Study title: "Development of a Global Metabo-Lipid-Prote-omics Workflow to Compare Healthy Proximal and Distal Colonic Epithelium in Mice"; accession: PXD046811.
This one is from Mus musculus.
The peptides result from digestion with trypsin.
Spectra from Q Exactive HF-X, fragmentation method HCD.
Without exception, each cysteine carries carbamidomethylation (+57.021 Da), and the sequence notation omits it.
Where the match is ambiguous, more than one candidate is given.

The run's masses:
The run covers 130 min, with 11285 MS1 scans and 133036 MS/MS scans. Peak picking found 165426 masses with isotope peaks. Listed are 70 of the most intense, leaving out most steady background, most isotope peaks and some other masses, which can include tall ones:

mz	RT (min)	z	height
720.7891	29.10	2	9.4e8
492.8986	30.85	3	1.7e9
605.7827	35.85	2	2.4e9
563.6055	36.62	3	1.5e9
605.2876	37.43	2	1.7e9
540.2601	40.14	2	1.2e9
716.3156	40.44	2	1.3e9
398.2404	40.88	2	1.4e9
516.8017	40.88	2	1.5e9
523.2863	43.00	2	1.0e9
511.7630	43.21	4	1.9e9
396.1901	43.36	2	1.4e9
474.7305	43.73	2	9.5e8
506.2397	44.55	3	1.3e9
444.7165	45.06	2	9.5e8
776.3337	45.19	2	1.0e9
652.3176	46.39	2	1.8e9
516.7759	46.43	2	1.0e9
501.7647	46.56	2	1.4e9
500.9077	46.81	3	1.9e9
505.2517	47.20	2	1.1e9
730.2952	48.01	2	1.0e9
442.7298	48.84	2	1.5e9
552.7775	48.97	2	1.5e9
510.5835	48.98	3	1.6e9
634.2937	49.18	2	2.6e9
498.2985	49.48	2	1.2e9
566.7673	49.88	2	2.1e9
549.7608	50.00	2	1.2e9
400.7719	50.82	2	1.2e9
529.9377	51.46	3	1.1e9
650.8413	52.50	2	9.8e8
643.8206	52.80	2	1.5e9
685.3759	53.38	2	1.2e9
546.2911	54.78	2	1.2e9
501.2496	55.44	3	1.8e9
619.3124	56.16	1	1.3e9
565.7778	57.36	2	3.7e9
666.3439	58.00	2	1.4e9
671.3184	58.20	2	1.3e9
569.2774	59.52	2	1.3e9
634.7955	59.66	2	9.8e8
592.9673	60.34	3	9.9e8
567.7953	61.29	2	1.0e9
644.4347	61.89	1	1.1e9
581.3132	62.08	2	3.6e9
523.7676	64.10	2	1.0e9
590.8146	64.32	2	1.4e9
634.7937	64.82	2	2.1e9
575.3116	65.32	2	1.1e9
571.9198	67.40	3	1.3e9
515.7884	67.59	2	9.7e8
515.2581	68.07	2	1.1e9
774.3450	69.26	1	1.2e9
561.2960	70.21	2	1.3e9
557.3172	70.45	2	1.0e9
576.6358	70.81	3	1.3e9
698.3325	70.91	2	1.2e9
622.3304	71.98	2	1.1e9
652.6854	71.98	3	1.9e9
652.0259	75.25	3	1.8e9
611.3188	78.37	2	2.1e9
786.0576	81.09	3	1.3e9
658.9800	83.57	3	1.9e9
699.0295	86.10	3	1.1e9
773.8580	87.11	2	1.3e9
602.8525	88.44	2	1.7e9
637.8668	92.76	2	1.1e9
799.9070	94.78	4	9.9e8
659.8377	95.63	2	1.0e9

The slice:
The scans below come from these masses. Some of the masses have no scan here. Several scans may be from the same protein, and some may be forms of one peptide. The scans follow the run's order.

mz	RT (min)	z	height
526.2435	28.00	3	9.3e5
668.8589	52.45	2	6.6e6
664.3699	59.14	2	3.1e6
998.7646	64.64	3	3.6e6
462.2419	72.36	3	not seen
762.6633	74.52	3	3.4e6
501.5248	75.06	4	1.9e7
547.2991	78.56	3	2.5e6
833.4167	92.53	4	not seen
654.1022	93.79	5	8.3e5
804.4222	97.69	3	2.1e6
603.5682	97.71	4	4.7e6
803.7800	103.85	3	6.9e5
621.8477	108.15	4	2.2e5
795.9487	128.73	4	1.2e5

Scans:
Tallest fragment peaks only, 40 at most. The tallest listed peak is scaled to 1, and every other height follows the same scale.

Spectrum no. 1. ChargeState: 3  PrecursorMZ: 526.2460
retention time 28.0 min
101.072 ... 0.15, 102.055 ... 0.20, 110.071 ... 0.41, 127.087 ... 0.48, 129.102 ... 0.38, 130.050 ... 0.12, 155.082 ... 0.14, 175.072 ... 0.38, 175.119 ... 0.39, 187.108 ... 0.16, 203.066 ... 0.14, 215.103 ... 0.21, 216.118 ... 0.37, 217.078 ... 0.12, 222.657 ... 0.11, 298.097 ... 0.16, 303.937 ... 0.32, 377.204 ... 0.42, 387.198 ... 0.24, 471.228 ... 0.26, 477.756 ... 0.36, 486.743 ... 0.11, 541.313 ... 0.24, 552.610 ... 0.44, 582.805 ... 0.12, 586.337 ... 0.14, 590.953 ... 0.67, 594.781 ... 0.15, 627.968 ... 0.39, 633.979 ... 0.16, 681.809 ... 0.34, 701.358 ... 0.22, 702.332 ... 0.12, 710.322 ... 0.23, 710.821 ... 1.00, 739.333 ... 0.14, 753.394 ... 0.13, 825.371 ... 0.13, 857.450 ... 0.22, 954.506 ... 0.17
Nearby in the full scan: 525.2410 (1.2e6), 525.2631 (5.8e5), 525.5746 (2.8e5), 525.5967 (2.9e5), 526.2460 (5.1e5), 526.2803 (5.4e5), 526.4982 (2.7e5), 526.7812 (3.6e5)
Shortlist:
1. VDSSSEDGVDAKPDR	90%
Peak labels:
101.072 ... 0.15 ?, 102.055 ... 0.20 immonium E, 110.071 ... 0.41 ?, 127.087 ... 0.48 ?, 129.102 ... 0.38 ?, 130.050 ... 0.12 ?, 155.082 ... 0.14 ?, 175.072 ... 0.38 ?, 175.119 ... 0.39 y1, 187.108 ... 0.16 a2, 203.066 ... 0.14 ?, 215.103 ... 0.21 b2, 216.118 ... 0.37 ?, 217.078 ... 0.12 ?, 222.657 ... 0.11 ?, 298.097 ... 0.16 ?, 303.937 ... 0.32 ?, 377.204 ... 0.42 ?, 387.198 ... 0.24 y3, 471.228 ... 0.26 ?, 477.756 ... 0.36 ?, 486.743 ... 0.11 y9^2, 541.313 ... 0.24 ?, 552.610 ... 0.44 ?, 582.805 ... 0.12 ?, 586.337 ... 0.14 y5, 590.953 ... 0.67 ?, 594.781 ... 0.15 y11^2, 627.968 ... 0.39 ?, 633.979 ... 0.16 ?, 681.809 ... 0.34 y13^2, 701.358 ... 0.22 y6, 702.332 ... 0.12 ?, 710.322 ... 0.23 ?, 710.821 ... 1.00 ?, 739.333 ... 0.14 y14^2, 753.394 ... 0.13 ?, 825.371 ... 0.13 ?, 857.450 ... 0.22 y8, 954.506 ... 0.17 ?

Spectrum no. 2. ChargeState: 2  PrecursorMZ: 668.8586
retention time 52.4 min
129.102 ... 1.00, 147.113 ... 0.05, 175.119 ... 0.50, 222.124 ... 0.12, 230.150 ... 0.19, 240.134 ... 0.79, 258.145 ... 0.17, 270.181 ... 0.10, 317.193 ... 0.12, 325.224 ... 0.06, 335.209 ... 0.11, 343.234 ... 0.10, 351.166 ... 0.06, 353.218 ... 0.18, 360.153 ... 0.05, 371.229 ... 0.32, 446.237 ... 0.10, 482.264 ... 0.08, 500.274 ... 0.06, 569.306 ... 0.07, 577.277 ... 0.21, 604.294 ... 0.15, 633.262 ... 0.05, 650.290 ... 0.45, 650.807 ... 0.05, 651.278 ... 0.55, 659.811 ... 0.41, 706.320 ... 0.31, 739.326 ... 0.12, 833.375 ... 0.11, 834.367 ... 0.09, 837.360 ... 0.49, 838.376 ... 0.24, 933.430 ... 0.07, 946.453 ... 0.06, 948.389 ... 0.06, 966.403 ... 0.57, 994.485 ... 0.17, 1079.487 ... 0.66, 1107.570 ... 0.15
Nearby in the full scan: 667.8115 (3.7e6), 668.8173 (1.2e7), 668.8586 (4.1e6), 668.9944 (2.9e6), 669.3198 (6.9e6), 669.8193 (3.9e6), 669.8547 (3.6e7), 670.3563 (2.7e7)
Shortlist:
1. TKIGVVGGSDFEK	90%
Peak labels:
129.102 ... 1.00 y1-H2O, 147.113 ... 0.05 y1, 175.119 ... 0.50 ?, 222.124 ... 0.12 ?, 230.150 ... 0.19 b2, 240.134 ... 0.79 ?, 258.145 ... 0.17 y2-H2O, 270.181 ... 0.10 ?, 317.193 ... 0.12 ?, 325.224 ... 0.06 b3-H2O, 335.209 ... 0.11 ?, 343.234 ... 0.10 b3, 351.166 ... 0.06 ?, 353.218 ... 0.18 ?, 360.153 ... 0.05 ?, 371.229 ... 0.32 ?, 446.237 ... 0.10 ?, 482.264 ... 0.08 ?, 500.274 ... 0.06 ?, 569.306 ... 0.07 ?, 577.277 ... 0.21 ?, 604.294 ... 0.15 ?, 633.262 ... 0.05 ?, 650.290 ... 0.45 ?, 650.807 ... 0.05 ?, 651.278 ... 0.55 ?, 659.811 ... 0.41 ?, 706.320 ... 0.31 ?, 739.326 ... 0.12 y7, 833.375 ... 0.11 ?, 834.367 ... 0.09 ?, 837.360 ... 0.49 ?, 838.376 ... 0.24 ?, 933.430 ... 0.07 ?, 946.453 ... 0.06 ?, 948.389 ... 0.06 ?, 966.403 ... 0.57 ?, 994.485 ... 0.17 y10, 1079.487 ... 0.66 ?, 1107.570 ... 0.15 y11
Likely co-fragmented peptide: EKLEMEMEAAR (2+), giving y1 at 175.119; y3 at 317.193; b3 at 371.229; y4 at 446.237; b4 at 500.274; y5 at 577.277; y6 at 706.320; y7 at 837.360; y8 at 966.403; y9 at 1079.487

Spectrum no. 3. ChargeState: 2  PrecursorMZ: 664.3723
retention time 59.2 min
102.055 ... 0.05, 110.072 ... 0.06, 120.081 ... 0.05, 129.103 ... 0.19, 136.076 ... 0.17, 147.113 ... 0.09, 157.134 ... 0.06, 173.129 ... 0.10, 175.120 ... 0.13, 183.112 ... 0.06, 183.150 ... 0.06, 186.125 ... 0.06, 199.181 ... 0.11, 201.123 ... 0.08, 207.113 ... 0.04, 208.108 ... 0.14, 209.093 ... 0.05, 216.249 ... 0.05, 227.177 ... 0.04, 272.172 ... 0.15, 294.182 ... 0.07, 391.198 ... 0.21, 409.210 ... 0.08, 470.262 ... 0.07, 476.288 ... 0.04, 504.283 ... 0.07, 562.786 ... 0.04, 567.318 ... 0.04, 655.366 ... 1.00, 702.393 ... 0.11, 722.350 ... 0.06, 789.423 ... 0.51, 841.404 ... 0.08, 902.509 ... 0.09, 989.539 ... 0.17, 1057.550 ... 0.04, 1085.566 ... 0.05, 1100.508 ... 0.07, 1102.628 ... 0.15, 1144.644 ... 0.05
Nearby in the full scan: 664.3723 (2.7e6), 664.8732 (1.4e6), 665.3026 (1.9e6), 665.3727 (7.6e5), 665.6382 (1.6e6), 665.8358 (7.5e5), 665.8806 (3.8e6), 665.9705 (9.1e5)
Shortlist:
1. QPISISSQQLAR	99%
Peak labels:
102.055 ... 0.05 ?, 110.072 ... 0.06 ?, 120.081 ... 0.05 ?, 129.103 ... 0.19 ?, 136.076 ... 0.17 ?, 147.113 ... 0.09 ?, 157.134 ... 0.06 ?, 173.129 ... 0.10 int(IS-CO), 175.120 ... 0.13 y1, 183.112 ... 0.06 int(IS-H2O), 183.150 ... 0.06 ?, 186.125 ... 0.06 ?, 199.181 ... 0.11 ?, 201.123 ... 0.08 int(IS), 207.113 ... 0.04 ?, 208.108 ... 0.14 b2-H2O, 209.093 ... 0.05 b2-NH3, 216.249 ... 0.05 ?, 227.177 ... 0.04 ?, 272.172 ... 0.15 ?, 294.182 ... 0.07 ?, 391.198 ... 0.21 ?, 409.210 ... 0.08 b4-NH3, 470.262 ... 0.07 ?, 476.288 ... 0.04 ?, 504.283 ... 0.07 ?, 562.786 ... 0.04 ?, 567.318 ... 0.04 ?, 655.366 ... 1.00 p-H2O^2, 702.393 ... 0.11 y6, 722.350 ... 0.06 ?, 789.423 ... 0.51 y7, 841.404 ... 0.08 ?, 902.509 ... 0.09 y8, 989.539 ... 0.17 y9, 1057.550 ... 0.04 ?, 1085.566 ... 0.05 ?, 1100.508 ... 0.07 ?, 1102.628 ... 0.15 y10, 1144.644 ... 0.05 ?

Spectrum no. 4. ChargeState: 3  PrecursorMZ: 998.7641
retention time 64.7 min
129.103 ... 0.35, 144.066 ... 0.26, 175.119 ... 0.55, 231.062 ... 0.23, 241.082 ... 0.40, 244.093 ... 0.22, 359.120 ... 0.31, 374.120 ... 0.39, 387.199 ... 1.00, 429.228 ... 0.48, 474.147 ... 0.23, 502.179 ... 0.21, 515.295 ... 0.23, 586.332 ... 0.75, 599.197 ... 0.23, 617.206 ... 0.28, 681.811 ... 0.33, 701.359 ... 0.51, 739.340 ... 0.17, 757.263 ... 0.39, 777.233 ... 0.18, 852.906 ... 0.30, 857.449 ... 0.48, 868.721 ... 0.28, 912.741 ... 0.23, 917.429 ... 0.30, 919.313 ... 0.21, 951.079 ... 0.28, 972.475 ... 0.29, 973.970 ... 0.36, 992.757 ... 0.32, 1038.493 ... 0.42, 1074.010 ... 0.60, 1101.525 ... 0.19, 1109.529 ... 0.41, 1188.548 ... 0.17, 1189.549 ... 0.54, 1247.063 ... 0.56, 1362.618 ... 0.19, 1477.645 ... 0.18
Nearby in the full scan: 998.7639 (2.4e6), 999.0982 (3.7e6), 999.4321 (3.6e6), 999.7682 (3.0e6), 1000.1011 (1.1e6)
Against scan 1, the neutral mass is about 1417.55 Da heavier. Shared peaks include that scan's y1, y3, y5, y6, y8 and y13^2.
Shortlist:
1. (ac)-TDDQDCAAELEKVDSSSEDGVDAKPDR	99%
Peak labels:
129.103 ... 0.35 ?, 144.066 ... 0.26 b1, 175.119 ... 0.55 y1, 231.062 ... 0.23 int(DD), 241.082 ... 0.40 b2-H2O, 244.093 ... 0.22 int(DQ), 359.120 ... 0.31 int(DDQ), 374.120 ... 0.39 b3, 387.199 ... 1.00 y3, 429.228 ... 0.48 y8^2, 474.147 ... 0.23 int(DDQD), 502.179 ... 0.21 b4, 515.295 ... 0.23 y4, 586.332 ... 0.75 y5, 599.197 ... 0.23 b5-H2O, 617.206 ... 0.28 b5, 681.811 ... 0.33 y13^2, 701.359 ... 0.51 y6, 739.340 ... 0.17 ?, 757.263 ... 0.39 ?, 777.233 ... 0.18 b6, 852.906 ... 0.30 y16^2, 857.449 ... 0.48 y8, 868.721 ... 0.28 ?, 912.741 ... 0.23 y25^3, 917.429 ... 0.30 y17^2, 919.313 ... 0.21 b8, 951.079 ... 0.28 y26^3, 972.475 ... 0.29 y9, 973.970 ... 0.36 y18^2, 992.757 ... 0.32 p-H2O^3, 1038.493 ... 0.42 y19^2, 1074.010 ... 0.60 y20^2, 1101.525 ... 0.19 y10, 1109.529 ... 0.41 y21^2, 1188.548 ... 0.17 y11, 1189.549 ... 0.54 y22^2, 1247.063 ... 0.56 y23^2, 1362.618 ... 0.19 y13, 1477.645 ... 0.18 y14

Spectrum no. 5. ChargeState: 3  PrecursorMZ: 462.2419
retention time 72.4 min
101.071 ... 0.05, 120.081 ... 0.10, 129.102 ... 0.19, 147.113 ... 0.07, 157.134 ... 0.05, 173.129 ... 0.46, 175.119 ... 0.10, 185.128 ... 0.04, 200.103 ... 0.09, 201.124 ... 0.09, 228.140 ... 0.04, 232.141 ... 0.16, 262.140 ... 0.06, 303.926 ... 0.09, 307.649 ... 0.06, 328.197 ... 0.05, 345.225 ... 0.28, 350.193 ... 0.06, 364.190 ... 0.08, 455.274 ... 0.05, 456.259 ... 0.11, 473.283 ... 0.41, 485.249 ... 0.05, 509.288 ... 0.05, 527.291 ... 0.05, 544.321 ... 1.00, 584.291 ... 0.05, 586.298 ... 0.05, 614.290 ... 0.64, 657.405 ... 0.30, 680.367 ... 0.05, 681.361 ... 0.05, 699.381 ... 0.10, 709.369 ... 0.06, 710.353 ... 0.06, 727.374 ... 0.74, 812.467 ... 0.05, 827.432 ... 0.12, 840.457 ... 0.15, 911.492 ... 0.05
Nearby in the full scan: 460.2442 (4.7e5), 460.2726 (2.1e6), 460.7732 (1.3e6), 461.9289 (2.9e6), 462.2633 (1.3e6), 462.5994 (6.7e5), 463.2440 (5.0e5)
Shortlist:
1. SLNDKFASFIDK	90%
Peak labels:
101.071 ... 0.05 ?, 120.081 ... 0.10 immonium F, 129.102 ... 0.19 y1-H2O, 147.113 ... 0.07 y1, 157.134 ... 0.05 ?, 173.129 ... 0.46 a2, 175.119 ... 0.10 ?, 185.128 ... 0.04 ?, 200.103 ... 0.09 ?, 201.124 ... 0.09 b2, 228.140 ... 0.04 ?, 232.141 ... 0.16 ?, 262.140 ... 0.06 y2, 303.926 ... 0.09 ?, 307.649 ... 0.06 ?, 328.197 ... 0.05 ?, 345.225 ... 0.28 ?, 350.193 ... 0.06 ?, 364.190 ... 0.08 ?, 455.274 ... 0.05 ?, 456.259 ... 0.11 ?, 473.283 ... 0.41 ?, 485.249 ... 0.05 ?, 509.288 ... 0.05 ?, 527.291 ... 0.05 ?, 544.321 ... 1.00 ?, 584.291 ... 0.05 y10-NH3^2, 586.298 ... 0.05 ?, 614.290 ... 0.64 ?, 657.405 ... 0.30 ?, 680.367 ... 0.05 y6, 681.361 ... 0.05 ?, 699.381 ... 0.10 ?, 709.369 ... 0.06 ?, 710.353 ... 0.06 ?, 727.374 ... 0.74 ?, 812.467 ... 0.05 ?, 827.432 ... 0.12 y7, 840.457 ... 0.15 ?, 911.492 ... 0.05 ?
Likely co-fragmented peptide: QRAEELLAQLGR (3+), giving y1 at 175.119; y2 at 232.141; y3 at 345.225; y4 at 473.283; b4 at 485.249; y5 at 544.321; b5 at 614.290; y6 at 657.405; b6 at 727.374; b7 at 840.457; b8 at 911.492

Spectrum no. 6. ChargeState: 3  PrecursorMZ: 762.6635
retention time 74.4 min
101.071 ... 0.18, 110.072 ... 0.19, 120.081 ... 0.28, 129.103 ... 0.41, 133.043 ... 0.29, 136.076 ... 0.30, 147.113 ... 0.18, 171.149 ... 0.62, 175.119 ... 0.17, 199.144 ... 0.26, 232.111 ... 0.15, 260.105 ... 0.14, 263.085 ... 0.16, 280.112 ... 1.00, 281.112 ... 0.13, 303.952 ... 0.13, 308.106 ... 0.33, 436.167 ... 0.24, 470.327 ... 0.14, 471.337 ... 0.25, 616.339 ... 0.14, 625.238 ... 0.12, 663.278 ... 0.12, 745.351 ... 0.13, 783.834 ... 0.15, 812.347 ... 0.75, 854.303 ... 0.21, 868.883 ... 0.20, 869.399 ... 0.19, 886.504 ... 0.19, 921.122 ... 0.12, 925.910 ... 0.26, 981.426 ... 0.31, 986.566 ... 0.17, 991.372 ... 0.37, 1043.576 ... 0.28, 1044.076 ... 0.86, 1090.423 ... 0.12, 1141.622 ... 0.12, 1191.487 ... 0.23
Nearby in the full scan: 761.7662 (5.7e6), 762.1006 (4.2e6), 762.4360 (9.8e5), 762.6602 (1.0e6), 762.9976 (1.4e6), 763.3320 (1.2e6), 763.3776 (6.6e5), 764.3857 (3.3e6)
Shortlist:
1. CFQNLGFEVTVHNDCSCAK	99%
Peak labels:
101.071 ... 0.18 immonium Q, 110.072 ... 0.19 immonium H, 120.081 ... 0.28 immonium F, 129.103 ... 0.41 y1-H2O, 133.043 ... 0.29 a1, 136.076 ... 0.30 ?, 147.113 ... 0.18 y1, 171.149 ... 0.62 ?, 175.119 ... 0.17 ?, 199.144 ... 0.26 ?, 232.111 ... 0.15 ?, 260.105 ... 0.14 ?, 263.085 ... 0.16 ?, 280.112 ... 1.00 a2, 281.112 ... 0.13 ?, 303.952 ... 0.13 ?, 308.106 ... 0.33 b2, 436.167 ... 0.24 b3, 470.327 ... 0.14 ?, 471.337 ... 0.25 ?, 616.339 ... 0.14 ?, 625.238 ... 0.12 y5, 663.278 ... 0.12 ?, 745.351 ... 0.13 ?, 783.834 ... 0.15 y13^2, 812.347 ... 0.75 y14^2, 854.303 ... 0.21 y7, 868.883 ... 0.20 y15^2, 869.399 ... 0.19 ?, 886.504 ... 0.19 ?, 921.122 ... 0.12 ?, 925.910 ... 0.26 y16^2, 981.426 ... 0.31 y17-NH3^2, 986.566 ... 0.17 ?, 991.372 ... 0.37 y8, 1043.576 ... 0.28 ?, 1044.076 ... 0.86 ?, 1090.423 ... 0.12 y9, 1141.622 ... 0.12 ?, 1191.487 ... 0.23 y10

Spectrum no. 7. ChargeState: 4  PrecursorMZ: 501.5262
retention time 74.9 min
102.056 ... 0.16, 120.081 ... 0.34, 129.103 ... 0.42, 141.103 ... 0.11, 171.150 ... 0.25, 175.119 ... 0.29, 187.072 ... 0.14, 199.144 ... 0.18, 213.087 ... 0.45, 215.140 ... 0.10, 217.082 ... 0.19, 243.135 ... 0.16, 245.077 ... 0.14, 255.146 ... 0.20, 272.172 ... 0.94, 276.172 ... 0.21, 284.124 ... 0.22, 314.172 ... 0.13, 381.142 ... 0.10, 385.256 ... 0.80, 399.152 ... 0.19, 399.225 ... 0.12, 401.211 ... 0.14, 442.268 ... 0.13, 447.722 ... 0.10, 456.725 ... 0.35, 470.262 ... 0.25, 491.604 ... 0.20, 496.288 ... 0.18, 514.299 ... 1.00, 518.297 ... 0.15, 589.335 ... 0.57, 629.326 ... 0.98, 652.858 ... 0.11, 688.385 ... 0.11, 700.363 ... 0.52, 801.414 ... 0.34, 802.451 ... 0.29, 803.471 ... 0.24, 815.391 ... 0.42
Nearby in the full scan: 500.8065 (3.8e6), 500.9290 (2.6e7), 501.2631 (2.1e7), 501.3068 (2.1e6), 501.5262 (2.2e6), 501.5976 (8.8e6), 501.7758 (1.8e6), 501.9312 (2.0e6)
Shortlist: no reliable match
Seems to contain ions of: FKLEAPDADELPR (3+), giving y1 at 175.119; y2 at 272.172; b2 at 276.172; y3 at 385.256; y4 at 514.299; b4 at 518.297; b5 at 589.335; y5 at 629.326; y6 at 700.363; b7 at 801.414; y7 at 815.391

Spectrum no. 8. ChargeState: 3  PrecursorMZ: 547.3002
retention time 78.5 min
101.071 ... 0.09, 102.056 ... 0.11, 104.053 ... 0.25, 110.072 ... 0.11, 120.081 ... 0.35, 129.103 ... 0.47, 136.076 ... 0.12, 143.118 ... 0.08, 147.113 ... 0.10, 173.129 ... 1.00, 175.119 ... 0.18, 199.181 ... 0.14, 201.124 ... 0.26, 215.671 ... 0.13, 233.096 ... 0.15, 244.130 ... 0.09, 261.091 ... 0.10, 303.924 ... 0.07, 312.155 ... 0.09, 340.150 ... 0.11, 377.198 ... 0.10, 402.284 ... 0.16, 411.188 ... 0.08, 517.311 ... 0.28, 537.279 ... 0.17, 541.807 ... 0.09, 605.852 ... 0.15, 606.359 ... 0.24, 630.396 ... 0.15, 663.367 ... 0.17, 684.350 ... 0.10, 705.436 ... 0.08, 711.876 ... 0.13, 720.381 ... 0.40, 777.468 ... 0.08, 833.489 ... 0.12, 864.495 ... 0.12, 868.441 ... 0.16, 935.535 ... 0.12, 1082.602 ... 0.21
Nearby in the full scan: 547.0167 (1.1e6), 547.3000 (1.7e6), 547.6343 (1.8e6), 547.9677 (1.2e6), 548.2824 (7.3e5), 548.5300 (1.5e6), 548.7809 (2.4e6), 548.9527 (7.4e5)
Compared with scan 5, this peptide measures about 255.17 Da heavier. Recurring here: scan 5's b2. Shifted by that mass: that scan's y1 to 402.284 (y3 here), y2 to 517.311 (y4 here), y6 to 935.535 (y8 here), y7 to 1082.602 (y9 here).
Shortlist:
1. SLNDKFASFIDKVR	99%
Peak labels:
101.071 ... 0.09 ?, 102.056 ... 0.11 ?, 104.053 ... 0.25 ?, 110.072 ... 0.11 ?, 120.081 ... 0.35 immonium F, 129.103 ... 0.47 ?, 136.076 ... 0.12 ?, 143.118 ... 0.08 ?, 147.113 ... 0.10 ?, 173.129 ... 1.00 a2, 175.119 ... 0.18 y1, 199.181 ... 0.14 ?, 201.124 ... 0.26 b2, 215.671 ... 0.13 ?, 233.096 ... 0.15 ?, 244.130 ... 0.09 int(DK), 261.091 ... 0.10 ?, 303.924 ... 0.07 ?, 312.155 ... 0.09 ?, 340.150 ... 0.11 ?, 377.198 ... 0.10 ?, 402.284 ... 0.16 y3, 411.188 ... 0.08 ?, 517.311 ... 0.28 y4, 537.279 ... 0.17 ?, 541.807 ... 0.09 y9^2, 605.852 ... 0.15 y10^2, 606.359 ... 0.24 ?, 630.396 ... 0.15 y5, 663.367 ... 0.17 y11^2, 684.350 ... 0.10 ?, 705.436 ... 0.08 ?, 711.876 ... 0.13 y12-NH3^2, 720.381 ... 0.40 y12^2, 777.468 ... 0.08 y6, 833.489 ... 0.12 ?, 864.495 ... 0.12 y7, 868.441 ... 0.16 ?, 935.535 ... 0.12 y8, 1082.602 ... 0.21 y9

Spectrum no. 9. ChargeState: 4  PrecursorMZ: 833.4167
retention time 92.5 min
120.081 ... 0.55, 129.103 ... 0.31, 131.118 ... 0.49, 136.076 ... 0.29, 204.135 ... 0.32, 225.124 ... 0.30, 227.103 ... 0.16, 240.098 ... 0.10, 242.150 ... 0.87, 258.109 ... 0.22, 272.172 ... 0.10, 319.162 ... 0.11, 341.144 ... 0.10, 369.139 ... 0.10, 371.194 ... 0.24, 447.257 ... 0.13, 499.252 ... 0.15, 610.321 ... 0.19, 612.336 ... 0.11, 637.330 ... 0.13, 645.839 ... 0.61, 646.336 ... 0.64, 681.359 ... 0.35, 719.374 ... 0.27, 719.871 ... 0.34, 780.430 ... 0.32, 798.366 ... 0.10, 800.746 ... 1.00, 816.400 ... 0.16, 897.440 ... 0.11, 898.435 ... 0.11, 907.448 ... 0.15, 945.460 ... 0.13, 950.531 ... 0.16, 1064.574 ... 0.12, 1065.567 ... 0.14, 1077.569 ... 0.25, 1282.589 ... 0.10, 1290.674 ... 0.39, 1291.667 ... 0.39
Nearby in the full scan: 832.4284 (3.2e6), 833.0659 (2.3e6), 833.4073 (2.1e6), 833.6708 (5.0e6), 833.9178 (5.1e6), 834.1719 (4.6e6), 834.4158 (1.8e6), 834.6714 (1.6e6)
Shortlist:
1. LQEQLGNDVVEKYDYVFPENGLVAYKDGK	99%
Peak labels:
120.081 ... 0.55 immonium F, 129.103 ... 0.31 y1-H2O, 131.118 ... 0.49 ?, 136.076 ... 0.29 immonium Y, 204.135 ... 0.32 y2, 225.124 ... 0.30 b2-NH3, 227.103 ... 0.16 int(PE), 240.098 ... 0.10 int(QE-H2O), 242.150 ... 0.87 b2, 258.109 ... 0.22 int(QE), 272.172 ... 0.10 ?, 319.162 ... 0.11 y3, 341.144 ... 0.10 int(PEN), 369.139 ... 0.10 ?, 371.194 ... 0.24 b3, 447.257 ... 0.13 y4, 499.252 ... 0.15 b4, 610.321 ... 0.19 y5, 612.336 ... 0.11 b5, 637.330 ... 0.13 y12-NH3^2, 645.839 ... 0.61 y12^2, 646.336 ... 0.64 y12^2 M+1, 681.359 ... 0.35 y6, 719.374 ... 0.27 y13^2, 719.871 ... 0.34 y13^2 M+1, 780.430 ... 0.32 y7, 798.366 ... 0.10 ?, 800.746 ... 1.00 ?, 816.400 ... 0.16 b14^2, 897.440 ... 0.11 ?, 898.435 ... 0.11 b8, 907.448 ... 0.15 ?, 945.460 ... 0.13 ?, 950.531 ... 0.16 y9, 1064.574 ... 0.12 y10, 1065.567 ... 0.14 ?, 1077.569 ... 0.25 ?, 1282.589 ... 0.10 ?, 1290.674 ... 0.39 y12, 1291.667 ... 0.39 y12 M+1

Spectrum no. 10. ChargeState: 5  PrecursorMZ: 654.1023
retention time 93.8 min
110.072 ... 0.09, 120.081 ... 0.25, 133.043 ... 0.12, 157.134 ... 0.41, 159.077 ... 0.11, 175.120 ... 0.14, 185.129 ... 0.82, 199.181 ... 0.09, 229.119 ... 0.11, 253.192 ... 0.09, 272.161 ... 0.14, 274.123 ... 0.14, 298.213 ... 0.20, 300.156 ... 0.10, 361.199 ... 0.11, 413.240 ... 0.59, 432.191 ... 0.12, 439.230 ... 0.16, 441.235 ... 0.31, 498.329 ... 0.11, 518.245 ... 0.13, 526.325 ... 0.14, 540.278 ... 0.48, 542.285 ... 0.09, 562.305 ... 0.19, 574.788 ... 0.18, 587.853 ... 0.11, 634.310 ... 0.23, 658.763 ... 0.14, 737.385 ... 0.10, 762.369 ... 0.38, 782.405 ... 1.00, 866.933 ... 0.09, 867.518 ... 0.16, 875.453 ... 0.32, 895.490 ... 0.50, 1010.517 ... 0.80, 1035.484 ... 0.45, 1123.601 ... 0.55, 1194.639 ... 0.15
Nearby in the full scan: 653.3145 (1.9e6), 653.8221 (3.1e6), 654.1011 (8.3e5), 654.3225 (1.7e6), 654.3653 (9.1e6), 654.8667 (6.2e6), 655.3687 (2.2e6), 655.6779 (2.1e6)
Shortlist:
1. KASEEDHSNSACFACVLLSHGEEDLIYGK	60%
Peak labels:
110.072 ... 0.09 immonium H, 120.081 ... 0.25 immonium F, 133.043 ... 0.12 immonium C(cam), 157.134 ... 0.41 ?, 159.077 ... 0.11 ?, 175.120 ... 0.14 ?, 185.129 ... 0.82 ?, 199.181 ... 0.09 ?, 229.119 ... 0.11 ?, 253.192 ... 0.09 ?, 272.161 ... 0.14 ?, 274.123 ... 0.14 ?, 298.213 ... 0.20 ?, 300.156 ... 0.10 ?, 361.199 ... 0.11 ?, 413.240 ... 0.59 ?, 432.191 ... 0.12 ?, 439.230 ... 0.16 ?, 441.235 ... 0.31 ?, 498.329 ... 0.11 ?, 518.245 ... 0.13 ?, 526.325 ... 0.14 ?, 540.278 ... 0.48 ?, 542.285 ... 0.09 ?, 562.305 ... 0.19 ?, 574.788 ... 0.18 ?, 587.853 ... 0.11 ?, 634.310 ... 0.23 ?, 658.763 ... 0.14 b12^2, 737.385 ... 0.10 y13^2, 762.369 ... 0.38 ?, 782.405 ... 1.00 ?, 866.933 ... 0.09 y15^2, 867.518 ... 0.16 ?, 875.453 ... 0.32 ?, 895.490 ... 0.50 ?, 1010.517 ... 0.80 ?, 1035.484 ... 0.45 ?, 1123.601 ... 0.55 ?, 1194.639 ... 0.15 ?
Likely co-fragmented peptide: LALDIEITTYR (2+), giving y1 at 175.120; b2 at 185.129; b3 at 298.213; b4 at 413.240; y3 at 439.230; b5 at 526.325; y4 at 540.278; y6 at 782.405; y7 at 895.490; y8 at 1010.517; y9 at 1123.601; y10 at 1194.639

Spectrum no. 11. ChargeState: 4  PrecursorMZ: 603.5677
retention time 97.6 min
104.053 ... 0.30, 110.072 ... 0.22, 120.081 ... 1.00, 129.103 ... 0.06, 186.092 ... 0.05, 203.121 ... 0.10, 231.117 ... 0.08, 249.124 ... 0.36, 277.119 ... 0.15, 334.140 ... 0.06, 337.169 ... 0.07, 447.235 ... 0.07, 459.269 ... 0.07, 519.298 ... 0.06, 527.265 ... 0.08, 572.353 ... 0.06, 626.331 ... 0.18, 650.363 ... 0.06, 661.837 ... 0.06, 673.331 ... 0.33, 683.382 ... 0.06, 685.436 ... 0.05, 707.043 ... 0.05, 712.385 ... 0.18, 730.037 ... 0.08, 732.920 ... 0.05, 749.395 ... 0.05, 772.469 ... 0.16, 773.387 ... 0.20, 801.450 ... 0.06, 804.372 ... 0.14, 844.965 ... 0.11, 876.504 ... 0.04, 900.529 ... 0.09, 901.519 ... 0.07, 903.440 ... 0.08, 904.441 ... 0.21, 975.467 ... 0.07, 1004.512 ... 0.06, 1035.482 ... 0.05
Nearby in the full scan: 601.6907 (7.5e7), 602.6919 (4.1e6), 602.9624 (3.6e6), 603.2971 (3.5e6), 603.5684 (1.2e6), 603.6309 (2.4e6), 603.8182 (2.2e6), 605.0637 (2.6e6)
Shortlist:
1. FEN(deam)AFLSHVISQHQSLLGNIR	90%
2. FENAFLSHVISQHQSLLGNIR selected as M+1	5%
A deamidated peptide is hard to tell from a heavier isotope of the unmodified one.
Peak labels for the leading candidate:
104.053 ... 0.30 ?, 110.072 ... 0.22 immonium H, 120.081 ... 1.00 immonium F, 129.103 ... 0.06 ?, 186.092 ... 0.05 ?, 203.121 ... 0.10 ?, 231.117 ... 0.08 ?, 249.124 ... 0.36 a2, 277.119 ... 0.15 b2, 334.140 ... 0.06 int(N(deam)AF), 337.169 ... 0.07 ?, 447.235 ... 0.07 ?, 459.269 ... 0.07 y4, 519.298 ... 0.06 y9^2, 527.265 ... 0.08 ?, 572.353 ... 0.06 y5, 626.331 ... 0.18 ?, 650.363 ... 0.06 y17^3, 661.837 ... 0.06 ?, 673.331 ... 0.33 ?, 683.382 ... 0.06 y12^2, 685.436 ... 0.05 y6, 707.043 ... 0.05 ?, 712.385 ... 0.18 y19^3, 730.037 ... 0.08 ?, 732.920 ... 0.05 y13^2, 749.395 ... 0.05 ?, 772.469 ... 0.16 y7, 773.387 ... 0.20 ?, 801.450 ... 0.06 y14^2, 804.372 ... 0.14 ?, 844.965 ... 0.11 y15^2, 876.504 ... 0.04 ?, 900.529 ... 0.09 y8, 901.519 ... 0.07 ?, 903.440 ... 0.08 ?, 904.441 ... 0.21 ?, 975.467 ... 0.07 ?, 1004.512 ... 0.06 ?, 1035.482 ... 0.05 ?

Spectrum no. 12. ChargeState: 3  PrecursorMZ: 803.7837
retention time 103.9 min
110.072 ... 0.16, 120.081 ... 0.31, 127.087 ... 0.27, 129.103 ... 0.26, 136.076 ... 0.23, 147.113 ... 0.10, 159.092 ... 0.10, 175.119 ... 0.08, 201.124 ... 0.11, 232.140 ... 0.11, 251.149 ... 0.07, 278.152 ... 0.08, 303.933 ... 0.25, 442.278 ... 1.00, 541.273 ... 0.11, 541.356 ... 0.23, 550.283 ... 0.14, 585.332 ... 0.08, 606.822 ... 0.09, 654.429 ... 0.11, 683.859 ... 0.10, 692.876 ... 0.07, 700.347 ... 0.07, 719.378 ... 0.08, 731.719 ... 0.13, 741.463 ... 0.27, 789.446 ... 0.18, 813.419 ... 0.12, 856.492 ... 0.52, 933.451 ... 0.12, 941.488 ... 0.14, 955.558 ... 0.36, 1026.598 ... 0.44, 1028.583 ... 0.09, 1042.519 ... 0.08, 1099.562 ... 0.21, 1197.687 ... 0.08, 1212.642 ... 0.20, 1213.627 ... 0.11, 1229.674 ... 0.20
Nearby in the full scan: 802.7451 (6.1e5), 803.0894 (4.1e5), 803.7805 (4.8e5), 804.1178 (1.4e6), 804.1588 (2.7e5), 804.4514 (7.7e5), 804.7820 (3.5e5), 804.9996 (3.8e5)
Shortlist:
1. ISVREPMQTGIK(carb)AVDSLVPIGR	90%
Peak labels:
110.072 ... 0.16 ?, 120.081 ... 0.31 ?, 127.087 ... 0.27 ?, 129.103 ... 0.26 ?, 136.076 ... 0.23 ?, 147.113 ... 0.10 ?, 159.092 ... 0.10 ?, 175.119 ... 0.08 y1, 201.124 ... 0.11 b2, 232.140 ... 0.11 y2, 251.149 ... 0.07 ?, 278.152 ... 0.08 ?, 303.933 ... 0.25 ?, 442.278 ... 1.00 y4, 541.273 ... 0.11 b10-H2O^2, 541.356 ... 0.23 ?, 550.283 ... 0.14 b10^2, 585.332 ... 0.08 b5, 606.822 ... 0.09 b11^2, 654.429 ... 0.11 y6, 683.859 ... 0.10 b12-NH3^2, 692.876 ... 0.07 ?, 700.347 ... 0.07 ?, 719.378 ... 0.08 b13-NH3^2, 731.719 ... 0.13 ?, 741.463 ... 0.27 y7, 789.446 ... 0.18 ?, 813.419 ... 0.12 b7, 856.492 ... 0.52 y8, 933.451 ... 0.12 ?, 941.488 ... 0.14 b8, 955.558 ... 0.36 y9, 1026.598 ... 0.44 y10, 1028.583 ... 0.09 ?, 1042.519 ... 0.08 ?, 1099.562 ... 0.21 b10, 1197.687 ... 0.08 y11, 1212.642 ... 0.20 b11, 1213.627 ... 0.11 ?, 1229.674 ... 0.20 ?

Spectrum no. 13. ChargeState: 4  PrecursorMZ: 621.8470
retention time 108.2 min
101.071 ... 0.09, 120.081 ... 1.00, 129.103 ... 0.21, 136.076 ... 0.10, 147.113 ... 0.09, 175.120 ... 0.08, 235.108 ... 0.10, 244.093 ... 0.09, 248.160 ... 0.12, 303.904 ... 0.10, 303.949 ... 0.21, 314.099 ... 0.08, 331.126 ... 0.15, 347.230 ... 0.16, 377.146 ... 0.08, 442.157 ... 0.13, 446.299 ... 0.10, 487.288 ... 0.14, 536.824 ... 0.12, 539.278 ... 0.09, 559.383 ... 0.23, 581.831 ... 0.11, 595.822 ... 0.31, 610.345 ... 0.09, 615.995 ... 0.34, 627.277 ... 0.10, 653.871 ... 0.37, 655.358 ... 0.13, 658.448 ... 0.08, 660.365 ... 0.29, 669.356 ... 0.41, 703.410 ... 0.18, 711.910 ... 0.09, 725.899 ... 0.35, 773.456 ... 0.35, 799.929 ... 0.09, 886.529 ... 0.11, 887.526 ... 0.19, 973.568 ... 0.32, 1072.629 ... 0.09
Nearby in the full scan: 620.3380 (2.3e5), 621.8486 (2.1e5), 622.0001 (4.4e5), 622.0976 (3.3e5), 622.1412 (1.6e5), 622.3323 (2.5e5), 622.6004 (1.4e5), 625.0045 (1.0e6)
Shortlist:
1. KIASRPTCYLFLFNDVLVVTK	99%
Peak labels:
101.071 ... 0.09 ?, 120.081 ... 1.00 immonium F, 129.103 ... 0.21 y1-H2O, 136.076 ... 0.10 immonium Y, 147.113 ... 0.09 y1, 175.120 ... 0.08 ?, 235.108 ... 0.10 ?, 244.093 ... 0.09 ?, 248.160 ... 0.12 y2, 303.904 ... 0.10 ?, 303.949 ... 0.21 ?, 314.099 ... 0.08 ?, 331.126 ... 0.15 ?, 347.230 ... 0.16 y3, 377.146 ... 0.08 int(FND), 442.157 ... 0.13 ?, 446.299 ... 0.10 y4, 487.288 ... 0.14 ?, 536.824 ... 0.12 ?, 539.278 ... 0.09 b9^2, 559.383 ... 0.23 y5, 581.831 ... 0.11 ?, 595.822 ... 0.31 b10^2, 610.345 ... 0.09 ?, 615.995 ... 0.34 ?, 627.277 ... 0.10 ?, 653.871 ... 0.37 ?, 655.358 ... 0.13 ?, 658.448 ... 0.08 y6, 660.365 ... 0.29 ?, 669.356 ... 0.41 b11^2, 703.410 ... 0.18 ?, 711.910 ... 0.09 ?, 725.899 ... 0.35 b12^2, 773.456 ... 0.35 ?, 799.929 ... 0.09 ?, 886.529 ... 0.11 ?, 887.526 ... 0.19 y8, 973.568 ... 0.32 ?, 1072.629 ... 0.09 ?
Likely co-fragmented peptide: QSDQVSFVSLIEDLKR (3+), giving y1 at 175.120; b3 at 331.126; y5 at 660.365; y6 at 773.456; y8 at 973.568

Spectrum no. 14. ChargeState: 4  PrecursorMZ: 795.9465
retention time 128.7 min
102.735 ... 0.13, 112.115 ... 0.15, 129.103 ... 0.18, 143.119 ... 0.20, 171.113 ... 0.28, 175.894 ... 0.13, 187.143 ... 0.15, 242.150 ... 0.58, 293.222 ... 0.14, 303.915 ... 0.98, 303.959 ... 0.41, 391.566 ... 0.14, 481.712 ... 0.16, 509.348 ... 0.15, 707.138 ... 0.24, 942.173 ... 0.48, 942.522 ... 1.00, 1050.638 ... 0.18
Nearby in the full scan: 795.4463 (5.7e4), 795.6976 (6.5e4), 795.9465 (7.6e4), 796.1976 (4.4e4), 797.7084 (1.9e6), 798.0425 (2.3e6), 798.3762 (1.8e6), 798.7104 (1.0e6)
Shortlist: no confident match

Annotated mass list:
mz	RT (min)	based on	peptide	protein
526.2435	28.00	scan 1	VDSSSEDGVDAKPDR	Casp7
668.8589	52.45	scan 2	TKIGVVGGSDFEK	Pmm2
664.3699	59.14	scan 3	QPISISSQQLAR	Ca13
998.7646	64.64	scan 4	(ac)-TDDQDCAAELEKVDSSSEDGVDAKPDR	Casp7
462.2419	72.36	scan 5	SLNDKFASFIDK	Krt1 (or a close relative), a contaminant
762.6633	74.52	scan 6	CFQNLGFEVTVHNDCSCAK	Casp7
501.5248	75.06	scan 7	no label	-
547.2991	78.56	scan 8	SLNDKFASFIDKVR	Krt1 (or a close relative), a contaminant
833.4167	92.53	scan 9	LQEQLGNDVVEKYDYVFPENGLVAYKDGK	Pmm2
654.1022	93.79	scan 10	KASEEDHSNSACFACVLLSHGEEDLIYGK (uncertain)	Casp7, if the peptide is right
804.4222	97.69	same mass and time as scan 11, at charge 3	FEN(deam)AFLSHVISQHQSLLGNIR	Atp5f1a
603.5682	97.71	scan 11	FEN(deam)AFLSHVISQHQSLLGNIR	Atp5f1a
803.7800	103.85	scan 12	ISVREPMQTGIK(carb)AVDSLVPIGR	Atp5f1a
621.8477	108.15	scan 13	KIASRPTCYLFLFNDVLVVTK	Arhgef16
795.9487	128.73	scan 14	no label	-

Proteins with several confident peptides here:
- Scans 1, 4 and 6: 3 peptides of Caspase-7 (Casp7, P97864). These scans cover residues 2-28 and 100-118 of its 303 residues. Scan 10 may belong here too.
- Scans 2 and 9: 2 peptides of Phosphomannomutase 2 (Pmm2, Q9Z2M7). These scans cover residues 35-76 of its 242 residues.
- Scans 5 and 8: 2 peptides of Keratin, type II cytoskeletal 1 (Krt1, P04104), a common contaminant. These scans cover residues 194-207 of its 637 residues.
- Scans 11 and 12: 2 peptides of ATP synthase F(1) complex subunit alpha, mitochondrial (Atp5f1a, Q03265). These scans cover residues 183-204 and 507-527 of its 553 residues.